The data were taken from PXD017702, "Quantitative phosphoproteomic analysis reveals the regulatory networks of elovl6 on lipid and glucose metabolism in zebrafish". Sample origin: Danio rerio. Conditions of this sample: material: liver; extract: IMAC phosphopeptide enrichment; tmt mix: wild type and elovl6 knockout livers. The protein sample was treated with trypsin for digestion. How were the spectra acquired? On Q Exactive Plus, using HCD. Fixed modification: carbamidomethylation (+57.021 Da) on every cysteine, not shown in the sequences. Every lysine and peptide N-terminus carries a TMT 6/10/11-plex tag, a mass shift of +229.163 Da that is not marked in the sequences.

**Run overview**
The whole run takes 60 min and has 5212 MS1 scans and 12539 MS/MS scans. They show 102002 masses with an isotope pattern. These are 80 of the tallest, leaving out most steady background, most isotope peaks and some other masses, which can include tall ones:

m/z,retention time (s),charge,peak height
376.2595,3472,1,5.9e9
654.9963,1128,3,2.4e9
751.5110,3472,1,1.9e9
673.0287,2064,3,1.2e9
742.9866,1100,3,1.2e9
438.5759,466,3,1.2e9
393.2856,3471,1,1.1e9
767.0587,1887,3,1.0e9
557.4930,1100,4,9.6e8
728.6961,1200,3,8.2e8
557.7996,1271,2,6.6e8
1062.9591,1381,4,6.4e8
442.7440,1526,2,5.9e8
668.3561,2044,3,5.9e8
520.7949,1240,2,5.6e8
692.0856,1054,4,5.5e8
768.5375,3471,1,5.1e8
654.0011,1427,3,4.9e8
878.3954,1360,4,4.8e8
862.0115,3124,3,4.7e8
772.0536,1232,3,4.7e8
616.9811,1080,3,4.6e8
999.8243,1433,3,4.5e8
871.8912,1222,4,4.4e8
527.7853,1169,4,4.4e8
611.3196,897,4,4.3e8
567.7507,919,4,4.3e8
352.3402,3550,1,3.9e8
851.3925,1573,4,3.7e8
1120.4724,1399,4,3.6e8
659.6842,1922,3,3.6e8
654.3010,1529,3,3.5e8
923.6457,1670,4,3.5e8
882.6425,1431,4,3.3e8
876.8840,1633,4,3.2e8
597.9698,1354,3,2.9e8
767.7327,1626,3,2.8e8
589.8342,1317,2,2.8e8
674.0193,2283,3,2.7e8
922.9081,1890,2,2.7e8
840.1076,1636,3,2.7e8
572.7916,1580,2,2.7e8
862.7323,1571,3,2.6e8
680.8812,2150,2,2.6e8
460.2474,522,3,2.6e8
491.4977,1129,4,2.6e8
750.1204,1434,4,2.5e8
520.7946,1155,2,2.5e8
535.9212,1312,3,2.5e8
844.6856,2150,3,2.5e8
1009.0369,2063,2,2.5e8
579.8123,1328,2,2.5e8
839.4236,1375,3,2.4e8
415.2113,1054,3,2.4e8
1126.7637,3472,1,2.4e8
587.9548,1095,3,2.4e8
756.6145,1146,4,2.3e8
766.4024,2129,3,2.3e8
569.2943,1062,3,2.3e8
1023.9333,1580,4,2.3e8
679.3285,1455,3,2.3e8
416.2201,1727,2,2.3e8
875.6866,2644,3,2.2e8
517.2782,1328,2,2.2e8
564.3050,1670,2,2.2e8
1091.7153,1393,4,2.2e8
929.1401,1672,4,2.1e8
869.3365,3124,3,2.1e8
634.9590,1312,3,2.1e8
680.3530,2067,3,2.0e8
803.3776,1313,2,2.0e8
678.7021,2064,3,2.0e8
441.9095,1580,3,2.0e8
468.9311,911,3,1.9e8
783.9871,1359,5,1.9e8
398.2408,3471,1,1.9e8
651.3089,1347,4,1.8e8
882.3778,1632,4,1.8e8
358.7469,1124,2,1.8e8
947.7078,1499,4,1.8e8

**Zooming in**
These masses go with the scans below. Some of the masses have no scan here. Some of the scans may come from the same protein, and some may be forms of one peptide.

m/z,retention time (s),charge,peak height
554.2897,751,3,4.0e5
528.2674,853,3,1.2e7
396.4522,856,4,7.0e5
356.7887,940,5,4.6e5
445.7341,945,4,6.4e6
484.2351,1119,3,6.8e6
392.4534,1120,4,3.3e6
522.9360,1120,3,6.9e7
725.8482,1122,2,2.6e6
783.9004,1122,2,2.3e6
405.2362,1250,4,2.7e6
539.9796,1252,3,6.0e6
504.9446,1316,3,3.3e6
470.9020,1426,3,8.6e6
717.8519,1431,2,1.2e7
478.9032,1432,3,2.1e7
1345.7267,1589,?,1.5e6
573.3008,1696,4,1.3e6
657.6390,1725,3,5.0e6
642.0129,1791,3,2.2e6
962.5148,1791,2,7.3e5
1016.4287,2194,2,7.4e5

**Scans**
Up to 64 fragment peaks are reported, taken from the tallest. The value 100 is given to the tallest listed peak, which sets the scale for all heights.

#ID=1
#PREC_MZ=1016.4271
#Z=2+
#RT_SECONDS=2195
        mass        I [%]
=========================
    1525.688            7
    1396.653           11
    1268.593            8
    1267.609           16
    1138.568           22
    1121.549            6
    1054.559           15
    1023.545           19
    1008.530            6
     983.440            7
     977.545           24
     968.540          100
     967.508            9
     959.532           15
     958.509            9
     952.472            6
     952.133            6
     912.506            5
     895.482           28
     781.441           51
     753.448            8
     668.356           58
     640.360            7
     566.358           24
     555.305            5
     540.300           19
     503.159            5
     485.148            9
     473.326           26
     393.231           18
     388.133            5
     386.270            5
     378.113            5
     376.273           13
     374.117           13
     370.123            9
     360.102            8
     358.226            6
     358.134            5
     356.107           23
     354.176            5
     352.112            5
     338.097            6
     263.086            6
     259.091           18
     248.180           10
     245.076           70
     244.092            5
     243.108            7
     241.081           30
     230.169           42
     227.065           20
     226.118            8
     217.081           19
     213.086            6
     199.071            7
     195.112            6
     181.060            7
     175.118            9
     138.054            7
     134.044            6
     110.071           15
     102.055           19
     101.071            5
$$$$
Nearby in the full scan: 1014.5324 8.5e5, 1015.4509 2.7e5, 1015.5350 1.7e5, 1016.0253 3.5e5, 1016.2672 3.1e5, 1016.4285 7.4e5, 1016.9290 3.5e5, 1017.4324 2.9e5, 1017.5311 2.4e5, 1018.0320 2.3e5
Candidate peptides: {"YFQINQDEEEEDED": "near certain, 99%"}
From: Large ribosomal subunit protein eL22 (rpl22, F1QG80)
Peak annotations: {"134.04": "y1", "263.09": "y2", "378.11": "y3", "393.23": "b1", "540.30": "b2", "668.36": "b3", "781.44": "b4", "895.48": "b5", "1023.55": "b6", "1138.57": "b7", "1267.61": "b8", "1396.65": "b9", "1525.69": "b10", "245.08": "y2-H2O", "360.10": "y3-H2O", "1121.55": "b7-NH3", "640.36": "a3", "753.45": "a4", "356.11": "DEE-H2O internal", "358.13": "NQD internal", "370.12": "EEE-H2O internal", "374.12": "DEE internal", "388.13": "EEE internal", "503.16": "DEEE internal", "101.07": "imm Q", "102.06": "imm E", "230.17": "tag ion"}

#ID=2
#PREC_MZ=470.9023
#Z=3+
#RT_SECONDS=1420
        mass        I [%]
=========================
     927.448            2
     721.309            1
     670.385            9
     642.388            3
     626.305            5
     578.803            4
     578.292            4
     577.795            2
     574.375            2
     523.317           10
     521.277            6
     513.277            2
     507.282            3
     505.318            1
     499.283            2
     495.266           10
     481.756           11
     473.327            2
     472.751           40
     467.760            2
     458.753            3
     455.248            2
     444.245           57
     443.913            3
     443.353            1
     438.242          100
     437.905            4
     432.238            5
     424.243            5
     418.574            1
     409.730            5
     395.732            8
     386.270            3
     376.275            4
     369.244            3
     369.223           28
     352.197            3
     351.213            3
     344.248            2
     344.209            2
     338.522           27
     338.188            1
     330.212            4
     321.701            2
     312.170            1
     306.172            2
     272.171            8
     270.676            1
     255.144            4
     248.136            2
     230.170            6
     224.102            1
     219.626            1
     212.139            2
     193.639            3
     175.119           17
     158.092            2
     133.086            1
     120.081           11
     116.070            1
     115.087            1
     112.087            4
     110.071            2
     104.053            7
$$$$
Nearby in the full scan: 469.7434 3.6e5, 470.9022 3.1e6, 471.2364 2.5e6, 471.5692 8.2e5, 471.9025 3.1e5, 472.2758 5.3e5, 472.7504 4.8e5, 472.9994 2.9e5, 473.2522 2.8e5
Candidate peptides: {"RPGFMGS[+79.9663]PPR": "near certain, 99%"}
From: Zinc finger CCCH domain-containing protein 18 (zc3h18, Q1LUE5)
Peak annotations: {"175.12": "y1", "272.17": "y2", "369.22": "y3", "386.27": "b1", "193.64": "b1²⁺", "270.68": "b3²⁺", "344.21": "b4²⁺", "409.73": "b5²⁺", "438.24": "b6²⁺", "158.09": "y1-NH3", "255.14": "y2-NH3", "351.21": "y3-H2O", "352.20": "y3-NH3", "219.63": "y4-H3PO4²⁺", "495.27": "y5-H3PO4", "248.14": "y5-H3PO4²⁺", "626.31": "y6-H3PO4", "927.45": "y9-H3PO4", "523.32": "b3-NH3", "670.39": "b4-NH3", "472.75": "b7-H3PO4²⁺", "521.28": "b8-H3PO4²⁺", "104.05": "imm M", "112.09": "imm R-NH3", "120.08": "imm F", "230.17": "tag ion"}

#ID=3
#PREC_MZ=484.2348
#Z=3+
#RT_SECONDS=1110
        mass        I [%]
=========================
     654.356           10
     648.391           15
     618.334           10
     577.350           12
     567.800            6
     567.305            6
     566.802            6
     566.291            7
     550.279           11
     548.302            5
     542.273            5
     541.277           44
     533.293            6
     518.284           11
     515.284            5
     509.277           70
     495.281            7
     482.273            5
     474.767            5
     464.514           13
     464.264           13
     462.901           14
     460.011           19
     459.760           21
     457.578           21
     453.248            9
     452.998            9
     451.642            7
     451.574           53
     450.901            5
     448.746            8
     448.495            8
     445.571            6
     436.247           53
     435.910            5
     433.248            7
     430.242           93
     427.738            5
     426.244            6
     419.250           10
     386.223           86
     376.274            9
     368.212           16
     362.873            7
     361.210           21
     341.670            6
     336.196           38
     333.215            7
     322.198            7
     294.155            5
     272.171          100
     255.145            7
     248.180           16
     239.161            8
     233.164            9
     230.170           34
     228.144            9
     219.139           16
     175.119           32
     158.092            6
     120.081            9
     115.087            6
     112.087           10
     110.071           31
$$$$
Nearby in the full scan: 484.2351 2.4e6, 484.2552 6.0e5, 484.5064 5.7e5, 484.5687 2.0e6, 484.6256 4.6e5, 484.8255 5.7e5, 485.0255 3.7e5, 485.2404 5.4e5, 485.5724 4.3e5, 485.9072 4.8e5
Candidate peptides: {"MPGRPPM[+15.9949]S[+79.9663]PR": "near certain, 99%"}
From: Zinc finger CCCH domain-containing protein 18 (zc3h18, Q1LUE5)
Peak annotations: {"175.12": "y1", "272.17": "y2", "361.21": "b1", "515.28": "b3", "336.20": "b4²⁺", "433.25": "b6²⁺", "158.09": "y1-NH3", "255.15": "y2-NH3", "341.67": "y6-H3PO4²⁺", "654.36": "b4-NH3", "541.28": "b8-H3PO4²⁺", "333.22": "a1", "451.57": "precursor-H3PO4³⁺", "462.90": "precursor-CH4SO³⁺", "112.09": "imm R-NH3", "230.17": "tag ion"}

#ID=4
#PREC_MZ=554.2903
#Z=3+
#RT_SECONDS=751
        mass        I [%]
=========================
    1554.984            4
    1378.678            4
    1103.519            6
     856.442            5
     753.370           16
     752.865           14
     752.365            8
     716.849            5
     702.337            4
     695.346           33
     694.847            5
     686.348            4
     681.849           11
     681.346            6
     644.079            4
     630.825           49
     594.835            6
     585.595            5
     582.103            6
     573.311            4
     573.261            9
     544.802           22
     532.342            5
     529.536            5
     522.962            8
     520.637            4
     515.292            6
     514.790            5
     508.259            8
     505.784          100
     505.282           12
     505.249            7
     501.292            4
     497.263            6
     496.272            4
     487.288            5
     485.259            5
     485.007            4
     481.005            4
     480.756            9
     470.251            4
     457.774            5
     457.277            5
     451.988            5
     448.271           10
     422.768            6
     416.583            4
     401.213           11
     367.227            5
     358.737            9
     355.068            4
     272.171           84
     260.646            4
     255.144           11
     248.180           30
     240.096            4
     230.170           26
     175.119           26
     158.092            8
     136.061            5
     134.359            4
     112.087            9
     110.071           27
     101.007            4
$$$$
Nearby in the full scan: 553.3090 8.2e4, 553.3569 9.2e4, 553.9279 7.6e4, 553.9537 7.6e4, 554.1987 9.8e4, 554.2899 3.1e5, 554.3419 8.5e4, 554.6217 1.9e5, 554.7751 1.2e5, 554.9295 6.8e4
Candidate peptides: {"KEQEDGDEPR": "near certain, 99%"}
From: Reticulophagy regulator 2 isoform X1 (retreg2, A0A8M2B745)
Peak annotations: {"175.12": "y1", "272.17": "y2", "401.21": "y3", "573.26": "y5", "358.74": "b2²⁺", "422.77": "b3²⁺", "487.29": "b4²⁺", "544.80": "b5²⁺", "573.31": "b6²⁺", "630.83": "b7²⁺", "695.35": "b8²⁺", "158.09": "y1-NH3", "255.14": "y2-NH3", "112.09": "imm R-NH3", "230.17": "tag ion"}

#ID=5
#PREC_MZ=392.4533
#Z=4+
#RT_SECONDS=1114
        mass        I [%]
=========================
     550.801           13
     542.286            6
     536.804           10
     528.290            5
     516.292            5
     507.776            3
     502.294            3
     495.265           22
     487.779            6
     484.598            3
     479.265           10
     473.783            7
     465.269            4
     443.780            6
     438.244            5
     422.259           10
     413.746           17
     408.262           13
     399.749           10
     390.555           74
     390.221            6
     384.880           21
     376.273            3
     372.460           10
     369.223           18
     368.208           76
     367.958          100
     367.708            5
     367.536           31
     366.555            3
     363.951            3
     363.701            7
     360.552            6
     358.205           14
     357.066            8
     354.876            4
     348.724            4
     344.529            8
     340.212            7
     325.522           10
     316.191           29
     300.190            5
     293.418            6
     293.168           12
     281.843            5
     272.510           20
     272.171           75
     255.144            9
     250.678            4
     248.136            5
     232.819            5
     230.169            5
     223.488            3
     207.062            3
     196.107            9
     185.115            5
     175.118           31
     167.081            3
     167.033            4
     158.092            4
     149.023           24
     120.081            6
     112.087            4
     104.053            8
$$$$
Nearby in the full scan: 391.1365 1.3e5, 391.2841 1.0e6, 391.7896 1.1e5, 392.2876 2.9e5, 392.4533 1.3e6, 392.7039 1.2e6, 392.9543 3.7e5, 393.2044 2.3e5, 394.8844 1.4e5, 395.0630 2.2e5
Relative to scan 2, this peptide measures about 156.10 Da heavier. Shared peaks include scan 2's y1, y2 and y3. Moved by the same mass, divided by the ion's charge: scan 2's b3²⁺ to 348.72 (b4²⁺ here), b4²⁺ to 422.26 (b5²⁺ here), b5²⁺ to 487.78 (b6²⁺ here), b6²⁺ to 516.29 (b7²⁺ here).
Candidate peptides: {"RRPGFMGS[+79.9663]PPR": "near certain, 99%"}
From: Zinc finger CCCH domain-containing protein 18 (zc3h18, Q1LUE5)
Peak annotations: {"175.12": "y1", "272.17": "y2", "369.22": "y3", "185.12": "y3²⁺", "348.72": "b4²⁺", "232.82": "b4³⁺", "422.26": "b5²⁺", "281.84": "b5³⁺", "487.78": "b6²⁺", "325.52": "b6³⁺", "516.29": "b7²⁺", "344.53": "b7³⁺", "158.09": "y1-NH3", "255.14": "y2-NH3", "438.24": "y4-H3PO4", "495.27": "y5-H3PO4", "248.14": "y5-H3PO4²⁺", "340.21": "b4-NH3²⁺", "413.75": "b5-NH3²⁺", "479.27": "b6-NH3²⁺", "507.78": "b7-NH3²⁺", "550.80": "b8-H3PO4²⁺", "367.96": "precursor-H3PO4⁴⁺", "104.05": "imm M", "112.09": "imm R-NH3", "120.08": "imm F", "230.17": "tag ion", "368.21": "precursor-H3PO4⁴⁺+i"}

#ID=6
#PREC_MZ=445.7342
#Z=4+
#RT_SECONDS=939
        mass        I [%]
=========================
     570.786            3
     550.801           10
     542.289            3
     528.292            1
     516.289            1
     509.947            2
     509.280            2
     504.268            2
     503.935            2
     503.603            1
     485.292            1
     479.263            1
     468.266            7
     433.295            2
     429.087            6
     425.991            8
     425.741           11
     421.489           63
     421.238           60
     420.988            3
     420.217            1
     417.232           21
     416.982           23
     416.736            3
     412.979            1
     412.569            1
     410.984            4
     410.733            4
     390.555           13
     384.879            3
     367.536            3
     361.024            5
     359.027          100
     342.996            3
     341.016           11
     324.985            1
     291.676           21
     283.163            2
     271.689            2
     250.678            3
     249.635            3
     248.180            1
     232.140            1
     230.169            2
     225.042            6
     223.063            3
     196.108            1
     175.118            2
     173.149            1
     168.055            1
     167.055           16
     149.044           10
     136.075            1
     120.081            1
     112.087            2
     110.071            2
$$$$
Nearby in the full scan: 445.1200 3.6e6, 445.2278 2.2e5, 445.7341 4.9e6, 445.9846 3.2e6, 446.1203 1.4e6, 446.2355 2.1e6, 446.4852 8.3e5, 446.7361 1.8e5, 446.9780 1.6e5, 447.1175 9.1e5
Relative to scan 5, the neutral mass is about 213.12 Da heavier. The peaks in common include scan 5's b7²⁺ and y1. Shifted by that mass, divided by the ion's charge: that scan's y2 to 485.29 (y4 here), y3²⁺ to 291.68 (y5²⁺ here).
Candidate peptides: {"RRPGFMGS[+79.9663]PPRGR": "near certain, 99%"}
From: Zinc finger CCCH domain-containing protein 18 (zc3h18, Q1LUE5)
Peak annotations: {"175.12": "y1", "232.14": "y2", "485.29": "y4", "291.68": "y5²⁺", "271.69": "b2²⁺", "516.29": "b7²⁺", "468.27": "y4-NH3", "283.16": "y5-NH3²⁺", "420.22": "y8-H3PO4²⁺", "570.79": "y11-H3PO4²⁺", "479.26": "b6-NH3²⁺", "550.80": "b8-H3PO4²⁺", "421.24": "precursor-H3PO4⁴⁺", "112.09": "imm R-NH3", "120.08": "imm F", "230.17": "tag ion", "421.49": "precursor-H3PO4⁴⁺+i"}

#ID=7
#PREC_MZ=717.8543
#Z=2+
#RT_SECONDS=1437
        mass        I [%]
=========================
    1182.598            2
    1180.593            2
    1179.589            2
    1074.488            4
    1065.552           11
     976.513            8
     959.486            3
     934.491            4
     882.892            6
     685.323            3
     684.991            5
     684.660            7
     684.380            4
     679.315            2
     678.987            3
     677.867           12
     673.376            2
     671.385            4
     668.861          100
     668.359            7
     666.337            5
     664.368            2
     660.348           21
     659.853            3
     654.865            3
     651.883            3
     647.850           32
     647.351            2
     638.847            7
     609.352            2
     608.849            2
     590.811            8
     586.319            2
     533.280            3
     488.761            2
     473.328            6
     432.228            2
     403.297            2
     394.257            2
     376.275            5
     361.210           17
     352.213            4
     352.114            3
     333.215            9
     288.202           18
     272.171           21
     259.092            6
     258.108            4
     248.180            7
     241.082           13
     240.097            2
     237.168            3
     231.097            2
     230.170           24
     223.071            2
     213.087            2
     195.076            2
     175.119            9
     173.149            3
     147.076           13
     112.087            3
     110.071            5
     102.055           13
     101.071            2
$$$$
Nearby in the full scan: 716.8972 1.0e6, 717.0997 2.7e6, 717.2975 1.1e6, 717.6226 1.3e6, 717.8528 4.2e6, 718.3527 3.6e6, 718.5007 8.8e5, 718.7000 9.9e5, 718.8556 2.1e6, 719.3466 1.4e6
Against scan 3, the neutral mass is about 15.99 Da lighter. Recurring here: that scan's b1, y1 and y2.
Candidate peptides: {"MPGRPPMS[+79.9663]PR": "very likely, 90%"}
From: Zinc finger CCCH domain-containing protein 18 (zc3h18, Q1LUE5)
Peak annotations: {"175.12": "y1", "272.17": "y2", "1074.49": "y9", "361.21": "b1", "671.39": "b4", "666.34": "y6-H3PO4", "976.51": "y9-H3PO4", "488.76": "y9-H3PO4²⁺", "1065.55": "b8-H3PO4", "533.28": "b8-H3PO4²⁺", "333.22": "a1", "668.86": "precursor-H3PO4²⁺", "112.09": "imm R-NH3", "230.17": "tag ion"}

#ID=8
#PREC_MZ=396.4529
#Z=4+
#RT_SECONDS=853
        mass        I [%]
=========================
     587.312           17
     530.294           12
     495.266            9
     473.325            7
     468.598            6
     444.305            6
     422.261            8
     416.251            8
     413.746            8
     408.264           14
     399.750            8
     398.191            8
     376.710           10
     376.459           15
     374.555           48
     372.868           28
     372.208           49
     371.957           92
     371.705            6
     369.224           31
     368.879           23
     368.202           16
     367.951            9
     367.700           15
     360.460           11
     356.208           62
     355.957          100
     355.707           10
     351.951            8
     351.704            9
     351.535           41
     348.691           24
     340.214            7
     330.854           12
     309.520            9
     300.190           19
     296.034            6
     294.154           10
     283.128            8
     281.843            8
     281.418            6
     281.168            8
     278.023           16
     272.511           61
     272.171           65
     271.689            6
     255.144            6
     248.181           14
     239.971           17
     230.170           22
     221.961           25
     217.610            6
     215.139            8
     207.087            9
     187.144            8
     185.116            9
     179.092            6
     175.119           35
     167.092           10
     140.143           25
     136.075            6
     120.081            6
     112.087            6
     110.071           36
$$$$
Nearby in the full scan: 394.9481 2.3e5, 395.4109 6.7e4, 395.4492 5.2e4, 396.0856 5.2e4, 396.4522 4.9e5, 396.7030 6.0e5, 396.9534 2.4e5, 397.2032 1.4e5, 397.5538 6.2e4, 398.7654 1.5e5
Against scan 5, the neutral mass is about 16.00 Da heavier. The peaks in common include that scan's b5²⁺, b5³⁺, y1, y2, y3 and y3²⁺. Shifted by that mass, divided by the ion's charge: that scan's b6³⁺ to 330.85.
Candidate peptides: {"RRPGFM[+15.9949]GS[+79.9663]PPR": "near certain, 99%"}
From: Zinc finger CCCH domain-containing protein 18 (zc3h18, Q1LUE5)
Peak annotations: {"175.12": "y1", "272.17": "y2", "369.22": "y3", "185.12": "y3²⁺", "271.69": "b2²⁺", "422.26": "b5²⁺", "281.84": "b5³⁺", "330.85": "b6³⁺", "255.14": "y2-NH3", "495.27": "y5-H3PO4", "340.21": "b4-NH3²⁺", "413.75": "b5-NH3²⁺", "371.96": "precursor-H3PO4⁴⁺", "112.09": "imm R-NH3", "120.08": "imm F", "230.17": "tag ion", "372.21": "precursor-H3PO4⁴⁺+i"}

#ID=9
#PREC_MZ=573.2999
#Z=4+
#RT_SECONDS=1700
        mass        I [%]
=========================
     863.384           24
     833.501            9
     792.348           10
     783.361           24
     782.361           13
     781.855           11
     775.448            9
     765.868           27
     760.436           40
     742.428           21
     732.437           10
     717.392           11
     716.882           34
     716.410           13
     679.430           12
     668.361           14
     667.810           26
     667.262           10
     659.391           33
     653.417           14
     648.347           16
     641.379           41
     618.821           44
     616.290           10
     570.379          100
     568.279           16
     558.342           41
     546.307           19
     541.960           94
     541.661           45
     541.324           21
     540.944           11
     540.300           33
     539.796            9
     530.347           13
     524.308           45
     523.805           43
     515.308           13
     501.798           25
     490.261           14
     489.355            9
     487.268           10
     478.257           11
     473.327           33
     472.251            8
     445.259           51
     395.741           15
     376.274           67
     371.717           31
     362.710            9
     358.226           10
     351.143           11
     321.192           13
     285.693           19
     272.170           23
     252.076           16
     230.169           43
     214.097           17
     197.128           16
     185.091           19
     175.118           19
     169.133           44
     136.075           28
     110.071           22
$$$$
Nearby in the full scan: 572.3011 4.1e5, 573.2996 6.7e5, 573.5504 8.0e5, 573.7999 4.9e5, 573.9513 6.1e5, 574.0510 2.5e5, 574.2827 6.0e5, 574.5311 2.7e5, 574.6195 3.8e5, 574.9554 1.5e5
Candidate peptides: {"QSLTTPVTEESHT[+79.9663]PPK": "near certain, 98%"}
From: Regulation of nuclear pre-mRNA domain-containing protein 2 (rprd2a, Q6PGU3)
Peak annotations: {"376.27": "y1", "473.33": "y2", "570.38": "y3", "285.69": "y3²⁺", "667.81": "y9²⁺", "765.87": "y11²⁺", "358.23": "b1", "445.26": "b2", "558.34": "b3", "659.39": "b4", "760.44": "b5", "653.42": "y4-H3PO4", "395.74": "y5-H3PO4²⁺", "618.82": "y9-H3PO4²⁺", "668.36": "y10-H3PO4²⁺", "716.88": "y11-H3PO4²⁺", "641.38": "b4-H2O", "742.43": "b5-H2O", "530.35": "a3", "732.44": "a5", "169.13": "PV-CO internal", "197.13": "PV internal", "110.07": "imm H", "230.17": "tag ion"}

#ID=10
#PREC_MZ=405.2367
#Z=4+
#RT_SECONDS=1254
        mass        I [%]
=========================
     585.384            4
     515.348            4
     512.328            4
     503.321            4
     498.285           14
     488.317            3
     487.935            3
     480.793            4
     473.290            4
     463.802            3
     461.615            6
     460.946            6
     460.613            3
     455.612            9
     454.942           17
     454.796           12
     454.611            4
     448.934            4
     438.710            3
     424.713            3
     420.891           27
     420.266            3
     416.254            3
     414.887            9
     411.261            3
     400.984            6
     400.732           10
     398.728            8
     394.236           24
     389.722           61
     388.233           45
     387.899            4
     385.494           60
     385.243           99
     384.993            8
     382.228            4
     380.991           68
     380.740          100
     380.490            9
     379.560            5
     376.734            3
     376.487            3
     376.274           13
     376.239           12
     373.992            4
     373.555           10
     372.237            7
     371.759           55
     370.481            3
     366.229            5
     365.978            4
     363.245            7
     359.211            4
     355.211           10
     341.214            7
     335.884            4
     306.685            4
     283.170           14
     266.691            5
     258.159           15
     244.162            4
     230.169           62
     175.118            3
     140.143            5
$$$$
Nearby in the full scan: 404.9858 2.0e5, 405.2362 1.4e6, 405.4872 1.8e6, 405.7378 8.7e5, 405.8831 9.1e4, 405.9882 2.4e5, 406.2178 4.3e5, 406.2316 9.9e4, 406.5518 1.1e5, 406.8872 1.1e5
Candidate peptides: {"ERPPS[+79.9663]PLRK": "near certain, 99%"}
From: Zinc finger CCCH domain-containing protein 18 (zc3h18, Q1LUE5)
Peak annotations: {"376.27": "y1", "266.69": "y2²⁺", "371.76": "y4²⁺", "359.21": "b1", "258.16": "b2²⁺", "306.69": "b3²⁺", "355.21": "b4²⁺", "438.71": "b5²⁺", "414.89": "b8³⁺", "515.35": "y2-NH3", "363.25": "y4-NH3²⁺", "454.80": "y6-H3PO4²⁺", "503.32": "y7-H3PO4²⁺", "498.29": "b2-NH3", "389.72": "b5-H3PO4²⁺", "380.74": "precursor-H3PO4⁴⁺", "400.73": "precursor-H2O⁴⁺", "230.17": "tag ion", "380.99": "precursor-H3PO4⁴⁺+i", "400.98": "precursor-H2O⁴⁺+i"}

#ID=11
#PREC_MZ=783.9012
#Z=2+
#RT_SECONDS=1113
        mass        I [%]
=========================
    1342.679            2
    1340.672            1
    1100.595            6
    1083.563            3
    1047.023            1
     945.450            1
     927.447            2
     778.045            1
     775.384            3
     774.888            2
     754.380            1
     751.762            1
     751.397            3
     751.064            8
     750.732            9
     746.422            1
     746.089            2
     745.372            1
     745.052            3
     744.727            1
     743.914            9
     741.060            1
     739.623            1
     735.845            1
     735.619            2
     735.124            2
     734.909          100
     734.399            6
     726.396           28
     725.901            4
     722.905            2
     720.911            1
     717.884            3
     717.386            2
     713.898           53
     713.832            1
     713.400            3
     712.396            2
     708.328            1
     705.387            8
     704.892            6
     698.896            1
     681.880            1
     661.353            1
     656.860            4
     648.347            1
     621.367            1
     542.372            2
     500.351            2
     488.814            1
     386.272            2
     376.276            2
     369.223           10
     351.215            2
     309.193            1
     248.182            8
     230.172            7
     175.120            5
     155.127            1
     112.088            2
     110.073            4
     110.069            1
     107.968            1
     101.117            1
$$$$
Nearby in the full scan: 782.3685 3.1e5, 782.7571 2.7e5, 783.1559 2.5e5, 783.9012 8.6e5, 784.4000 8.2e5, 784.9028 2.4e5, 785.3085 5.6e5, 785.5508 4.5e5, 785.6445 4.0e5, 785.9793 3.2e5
Relative to scan 2, this peptide measures about 156.10 Da heavier. Shared peaks include scan 2's b1, y1 and y3.
Candidate peptides: {"RRPGFMGS[+79.9663]PPR": "very likely, 90%"}
From: Zinc finger CCCH domain-containing protein 18 (zc3h18, Q1LUE5)
Peak annotations: {"175.12": "y1", "369.22": "y3", "386.27": "b1", "542.37": "b2", "351.22": "y3-H2O", "927.45": "y9-H3PO4", "1083.56": "y10-H3PO4", "1100.60": "b8-H3PO4", "734.91": "precursor-H3PO4²⁺", "774.89": "precursor-H2O²⁺", "775.38": "precursor-NH3²⁺", "112.09": "imm R-NH3", "230.17": "tag ion"}

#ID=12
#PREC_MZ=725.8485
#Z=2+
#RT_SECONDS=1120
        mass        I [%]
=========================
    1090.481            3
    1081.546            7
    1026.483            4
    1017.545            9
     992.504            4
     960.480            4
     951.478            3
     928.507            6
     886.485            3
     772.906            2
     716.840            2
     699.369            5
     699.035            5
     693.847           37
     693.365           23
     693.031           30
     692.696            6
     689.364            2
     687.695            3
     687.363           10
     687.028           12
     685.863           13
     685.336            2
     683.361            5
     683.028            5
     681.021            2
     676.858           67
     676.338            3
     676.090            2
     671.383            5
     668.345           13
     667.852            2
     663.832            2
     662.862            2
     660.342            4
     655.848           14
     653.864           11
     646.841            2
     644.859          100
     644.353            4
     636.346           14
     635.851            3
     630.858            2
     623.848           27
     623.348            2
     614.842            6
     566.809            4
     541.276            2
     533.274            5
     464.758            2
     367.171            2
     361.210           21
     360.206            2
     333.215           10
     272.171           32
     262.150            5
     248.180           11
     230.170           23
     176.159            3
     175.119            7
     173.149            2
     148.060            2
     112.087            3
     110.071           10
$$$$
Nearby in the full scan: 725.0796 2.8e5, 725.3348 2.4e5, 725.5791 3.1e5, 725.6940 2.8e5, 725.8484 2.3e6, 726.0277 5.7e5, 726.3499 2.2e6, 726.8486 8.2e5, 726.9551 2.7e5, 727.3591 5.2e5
Same neutral mass as scan 3, at another charge and at about the same time. Shared peaks include that scan's b1, y1 and y2.
Candidate peptides: {"MPGRPPM[+15.9949]S[+79.9663]PR": "very likely, 90%"}
From: Zinc finger CCCH domain-containing protein 18 (zc3h18, Q1LUE5)
Peak annotations: {"175.12": "y1", "272.17": "y2", "1090.48": "y9", "361.21": "b1", "671.38": "b4", "992.50": "y9-H3PO4", "1026.48": "y9-CH4SO", "1081.55": "b8-H3PO4", "541.28": "b8-H3PO4²⁺", "333.22": "a1", "676.86": "precursor-H3PO4²⁺", "693.85": "precursor-CH4SO²⁺", "716.84": "precursor-H2O²⁺", "112.09": "imm R-NH3", "230.17": "tag ion"}

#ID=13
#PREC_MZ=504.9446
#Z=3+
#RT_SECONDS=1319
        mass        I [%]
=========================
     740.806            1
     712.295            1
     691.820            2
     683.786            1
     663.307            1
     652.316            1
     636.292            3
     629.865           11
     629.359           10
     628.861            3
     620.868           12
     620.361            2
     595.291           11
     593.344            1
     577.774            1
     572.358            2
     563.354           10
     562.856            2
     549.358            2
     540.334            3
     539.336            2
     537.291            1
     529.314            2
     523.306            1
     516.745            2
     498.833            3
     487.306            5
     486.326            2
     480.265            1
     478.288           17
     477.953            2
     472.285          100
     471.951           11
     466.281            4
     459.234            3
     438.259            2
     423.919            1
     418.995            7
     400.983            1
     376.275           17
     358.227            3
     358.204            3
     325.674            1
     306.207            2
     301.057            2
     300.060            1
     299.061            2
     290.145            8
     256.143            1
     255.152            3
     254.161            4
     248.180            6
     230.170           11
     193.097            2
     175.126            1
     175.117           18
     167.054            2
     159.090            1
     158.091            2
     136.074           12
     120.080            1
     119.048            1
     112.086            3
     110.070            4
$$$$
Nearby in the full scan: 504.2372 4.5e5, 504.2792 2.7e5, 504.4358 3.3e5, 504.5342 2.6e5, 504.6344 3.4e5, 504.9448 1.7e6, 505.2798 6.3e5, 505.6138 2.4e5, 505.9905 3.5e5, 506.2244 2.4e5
Candidate peptides: {"QLS[+79.9663]VKEDR": "likely, 80%"}
From: Myosin IXb (myo9b, E7FFP7), if the peptide is right
Peak annotations: {"175.12": "y1", "290.15": "y2", "438.26": "y5²⁺", "358.23": "b1", "158.09": "y1-NH3", "529.31": "y7-H3PO4²⁺", "540.33": "b3-H3PO4", "498.83": "b5-H3PO4²⁺", "563.35": "b6-H3PO4²⁺", "620.87": "b7-H3PO4²⁺", "472.29": "precursor-H3PO4³⁺", "487.31": "KE internal", "112.09": "imm R-NH3", "230.17": "tag ion"}

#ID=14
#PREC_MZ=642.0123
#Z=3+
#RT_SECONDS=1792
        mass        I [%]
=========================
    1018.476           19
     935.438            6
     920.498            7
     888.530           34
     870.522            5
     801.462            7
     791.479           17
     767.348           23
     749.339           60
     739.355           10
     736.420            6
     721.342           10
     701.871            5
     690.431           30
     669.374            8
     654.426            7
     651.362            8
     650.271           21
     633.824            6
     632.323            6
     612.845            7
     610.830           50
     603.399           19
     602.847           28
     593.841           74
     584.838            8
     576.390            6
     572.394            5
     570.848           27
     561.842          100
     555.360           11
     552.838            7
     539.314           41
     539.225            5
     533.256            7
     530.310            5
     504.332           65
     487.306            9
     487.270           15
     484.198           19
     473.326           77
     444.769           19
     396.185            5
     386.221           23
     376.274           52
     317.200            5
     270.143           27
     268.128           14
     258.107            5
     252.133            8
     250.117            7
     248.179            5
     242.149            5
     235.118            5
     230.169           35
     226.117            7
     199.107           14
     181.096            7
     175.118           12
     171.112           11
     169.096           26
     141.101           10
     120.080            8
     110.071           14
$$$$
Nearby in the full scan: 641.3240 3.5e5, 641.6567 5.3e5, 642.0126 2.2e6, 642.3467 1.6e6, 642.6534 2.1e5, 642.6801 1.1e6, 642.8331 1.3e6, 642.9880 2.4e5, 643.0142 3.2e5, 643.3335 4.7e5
Candidate peptides: {"SS[+79.9663]PSVPATPTSVQK": "near certain, 98%"}
From: Regulation of nuclear pre-mRNA domain-containing protein 2 (rprd2a, Q6PGU3)
Peak annotations: {"376.27": "y1", "504.33": "y2", "603.40": "y3", "690.43": "y4", "791.48": "y5", "888.53": "y6", "444.77": "y6²⁺", "317.20": "b1", "484.20": "b2", "767.35": "b5", "935.44": "b7", "487.31": "y2-NH3", "870.52": "y6-H2O", "386.22": "b2-H3PO4", "650.27": "b4-H2O", "669.37": "b5-H3PO4", "749.34": "b5-H2O", "1018.48": "b8-H2O", "739.36": "a5", "252.13": "PAT-H2O internal", "270.14": "PAT internal", "230.17": "tag ion"}

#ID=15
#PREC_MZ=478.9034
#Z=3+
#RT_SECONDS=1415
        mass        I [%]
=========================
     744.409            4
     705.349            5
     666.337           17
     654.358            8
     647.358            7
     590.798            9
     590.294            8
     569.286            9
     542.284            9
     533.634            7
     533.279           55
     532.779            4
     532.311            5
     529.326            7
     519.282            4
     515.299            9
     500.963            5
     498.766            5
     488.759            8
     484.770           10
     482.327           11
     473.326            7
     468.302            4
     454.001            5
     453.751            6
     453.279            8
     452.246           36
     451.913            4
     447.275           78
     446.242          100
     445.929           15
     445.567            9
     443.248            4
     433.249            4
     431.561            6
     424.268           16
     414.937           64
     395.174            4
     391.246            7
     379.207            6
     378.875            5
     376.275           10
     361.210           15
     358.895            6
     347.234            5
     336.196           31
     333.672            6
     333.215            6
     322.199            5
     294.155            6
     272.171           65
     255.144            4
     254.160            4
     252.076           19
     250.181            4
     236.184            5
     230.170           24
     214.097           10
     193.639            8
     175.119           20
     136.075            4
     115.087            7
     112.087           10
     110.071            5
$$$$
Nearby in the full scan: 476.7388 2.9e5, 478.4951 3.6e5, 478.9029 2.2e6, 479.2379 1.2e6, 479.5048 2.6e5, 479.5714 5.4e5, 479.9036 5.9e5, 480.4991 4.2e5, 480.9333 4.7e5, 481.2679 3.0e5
The same neutral mass as scan 7, at another charge and at about the same time. Recurring here: scan 7's b1, y1 and y2.
Candidate peptides: {"MPGRPPMS[+79.9663]PR": "near certain, 99%"}
From: Zinc finger CCCH domain-containing protein 18 (zc3h18, Q1LUE5)
Peak annotations: {"175.12": "y1", "272.17": "y2", "361.21": "b1", "336.20": "b4²⁺", "433.25": "b6²⁺", "498.77": "b7²⁺", "254.16": "y2-H2O", "255.14": "y2-NH3", "569.29": "y5-H3PO4", "666.34": "y6-H3PO4", "333.67": "y6-H3PO4²⁺", "488.76": "y9-H3PO4²⁺", "654.36": "b4-NH3", "533.28": "b8-H3PO4²⁺", "333.22": "a1", "446.24": "precursor-H3PO4³⁺", "112.09": "imm R-NH3", "230.17": "tag ion"}

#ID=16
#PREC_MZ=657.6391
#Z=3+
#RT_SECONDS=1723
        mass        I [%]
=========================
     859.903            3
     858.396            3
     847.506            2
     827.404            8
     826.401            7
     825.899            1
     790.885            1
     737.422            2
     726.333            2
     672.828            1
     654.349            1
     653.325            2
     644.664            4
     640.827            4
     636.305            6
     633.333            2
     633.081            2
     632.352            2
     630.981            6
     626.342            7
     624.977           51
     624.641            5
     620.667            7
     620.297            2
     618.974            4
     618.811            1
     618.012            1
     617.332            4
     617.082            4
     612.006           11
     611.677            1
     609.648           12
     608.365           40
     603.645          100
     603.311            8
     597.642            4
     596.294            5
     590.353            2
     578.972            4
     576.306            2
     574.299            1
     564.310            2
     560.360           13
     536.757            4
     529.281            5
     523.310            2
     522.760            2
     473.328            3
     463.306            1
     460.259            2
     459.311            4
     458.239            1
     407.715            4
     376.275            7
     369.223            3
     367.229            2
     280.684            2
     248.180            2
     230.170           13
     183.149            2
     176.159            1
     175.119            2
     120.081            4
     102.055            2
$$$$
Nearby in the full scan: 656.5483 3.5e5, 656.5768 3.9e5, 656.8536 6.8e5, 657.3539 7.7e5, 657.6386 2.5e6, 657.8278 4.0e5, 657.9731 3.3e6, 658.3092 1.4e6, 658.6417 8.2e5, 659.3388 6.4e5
Candidate peptides: {"TES[+79.9663]EREEFMM[+15.9949]K": "likely, 80%", "TES[+79.9663]EREEFM[+15.9949]MK": "long shot, 5%"}
The peaks do not settle the modification site.
From: Transmembrane protein 79 (tmem79b, A0A8M3AQN8)
Peak annotations for the first candidate: {"376.28": "y1", "523.31": "y2", "654.35": "y3", "672.83": "y8²⁺", "460.26": "b2", "459.31": "y2-CH4SO", "590.35": "y3-CH4SO", "737.42": "y4-CH4SO", "640.83": "y8-CH4SO²⁺", "529.28": "b3-H3PO4", "407.72": "b5-H3PO4²⁺", "536.76": "b7-H3PO4²⁺", "624.98": "precursor-H3PO4³⁺", "636.31": "precursor-CH4SO³⁺", "102.06": "imm E", "120.08": "imm F", "230.17": "tag ion"}

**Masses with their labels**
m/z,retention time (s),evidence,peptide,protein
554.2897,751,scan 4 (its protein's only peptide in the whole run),KEQEDGDEPR,retreg2 (rests on one peptide)
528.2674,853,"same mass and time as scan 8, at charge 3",RRPGFM[+15.9949]GS[+79.9663]PPR,zc3h18
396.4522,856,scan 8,RRPGFM[+15.9949]GS[+79.9663]PPR,zc3h18
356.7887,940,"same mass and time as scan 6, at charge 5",RRPGFMGS[+79.9663]PPRGR,zc3h18
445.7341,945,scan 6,RRPGFMGS[+79.9663]PPRGR,zc3h18
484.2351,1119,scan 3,MPGRPPM[+15.9949]S[+79.9663]PR,zc3h18
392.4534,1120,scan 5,RRPGFMGS[+79.9663]PPR,zc3h18
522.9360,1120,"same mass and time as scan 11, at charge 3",RRPGFMGS[+79.9663]PPR,zc3h18
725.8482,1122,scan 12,MPGRPPM[+15.9949]S[+79.9663]PR,zc3h18
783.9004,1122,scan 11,RRPGFMGS[+79.9663]PPR,zc3h18
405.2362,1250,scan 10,ERPPS[+79.9663]PLRK,zc3h18
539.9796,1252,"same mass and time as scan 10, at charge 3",ERPPS[+79.9663]PLRK,zc3h18
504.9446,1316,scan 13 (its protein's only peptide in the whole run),QLS[+79.9663]VKEDR (uncertain),"myo9b, if the peptide is right (rests on one peptide)"
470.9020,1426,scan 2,RPGFMGS[+79.9663]PPR,zc3h18
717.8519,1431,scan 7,MPGRPPMS[+79.9663]PR,zc3h18
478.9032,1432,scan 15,MPGRPPMS[+79.9663]PR,zc3h18
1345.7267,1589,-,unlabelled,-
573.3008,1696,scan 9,QSLTTPVTEESHT[+79.9663]PPK,rprd2a
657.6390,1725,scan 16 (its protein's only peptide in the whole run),TES[+79.9663]EREEFMM[+15.9949]K (site uncertain),tmem79b (rests on one peptide)
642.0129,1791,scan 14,SS[+79.9663]PSVPATPTSVQK,rprd2a
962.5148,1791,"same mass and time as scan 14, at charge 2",SS[+79.9663]PSVPATPTSVQK,rprd2a
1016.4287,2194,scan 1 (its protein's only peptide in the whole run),YFQINQDEEEEDED,rpl22 (rests on one peptide)

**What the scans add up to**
- Scans 2, 3, 5, 6, 7, 8, 10, 11, 12 and 15: 5 peptides of Zinc finger CCCH domain-containing protein 18 (zc3h18, Q1LUE5). These scans cover residues 659-671, 1027-1035 and 1049-1058 of its 1148 residues.
- Scans 9 and 14: 2 peptides of Regulation of nuclear pre-mRNA domain-containing protein 2 (rprd2a, Q6PGU3). These scans cover residues 506-519 and 581-596 of its 1113 residues.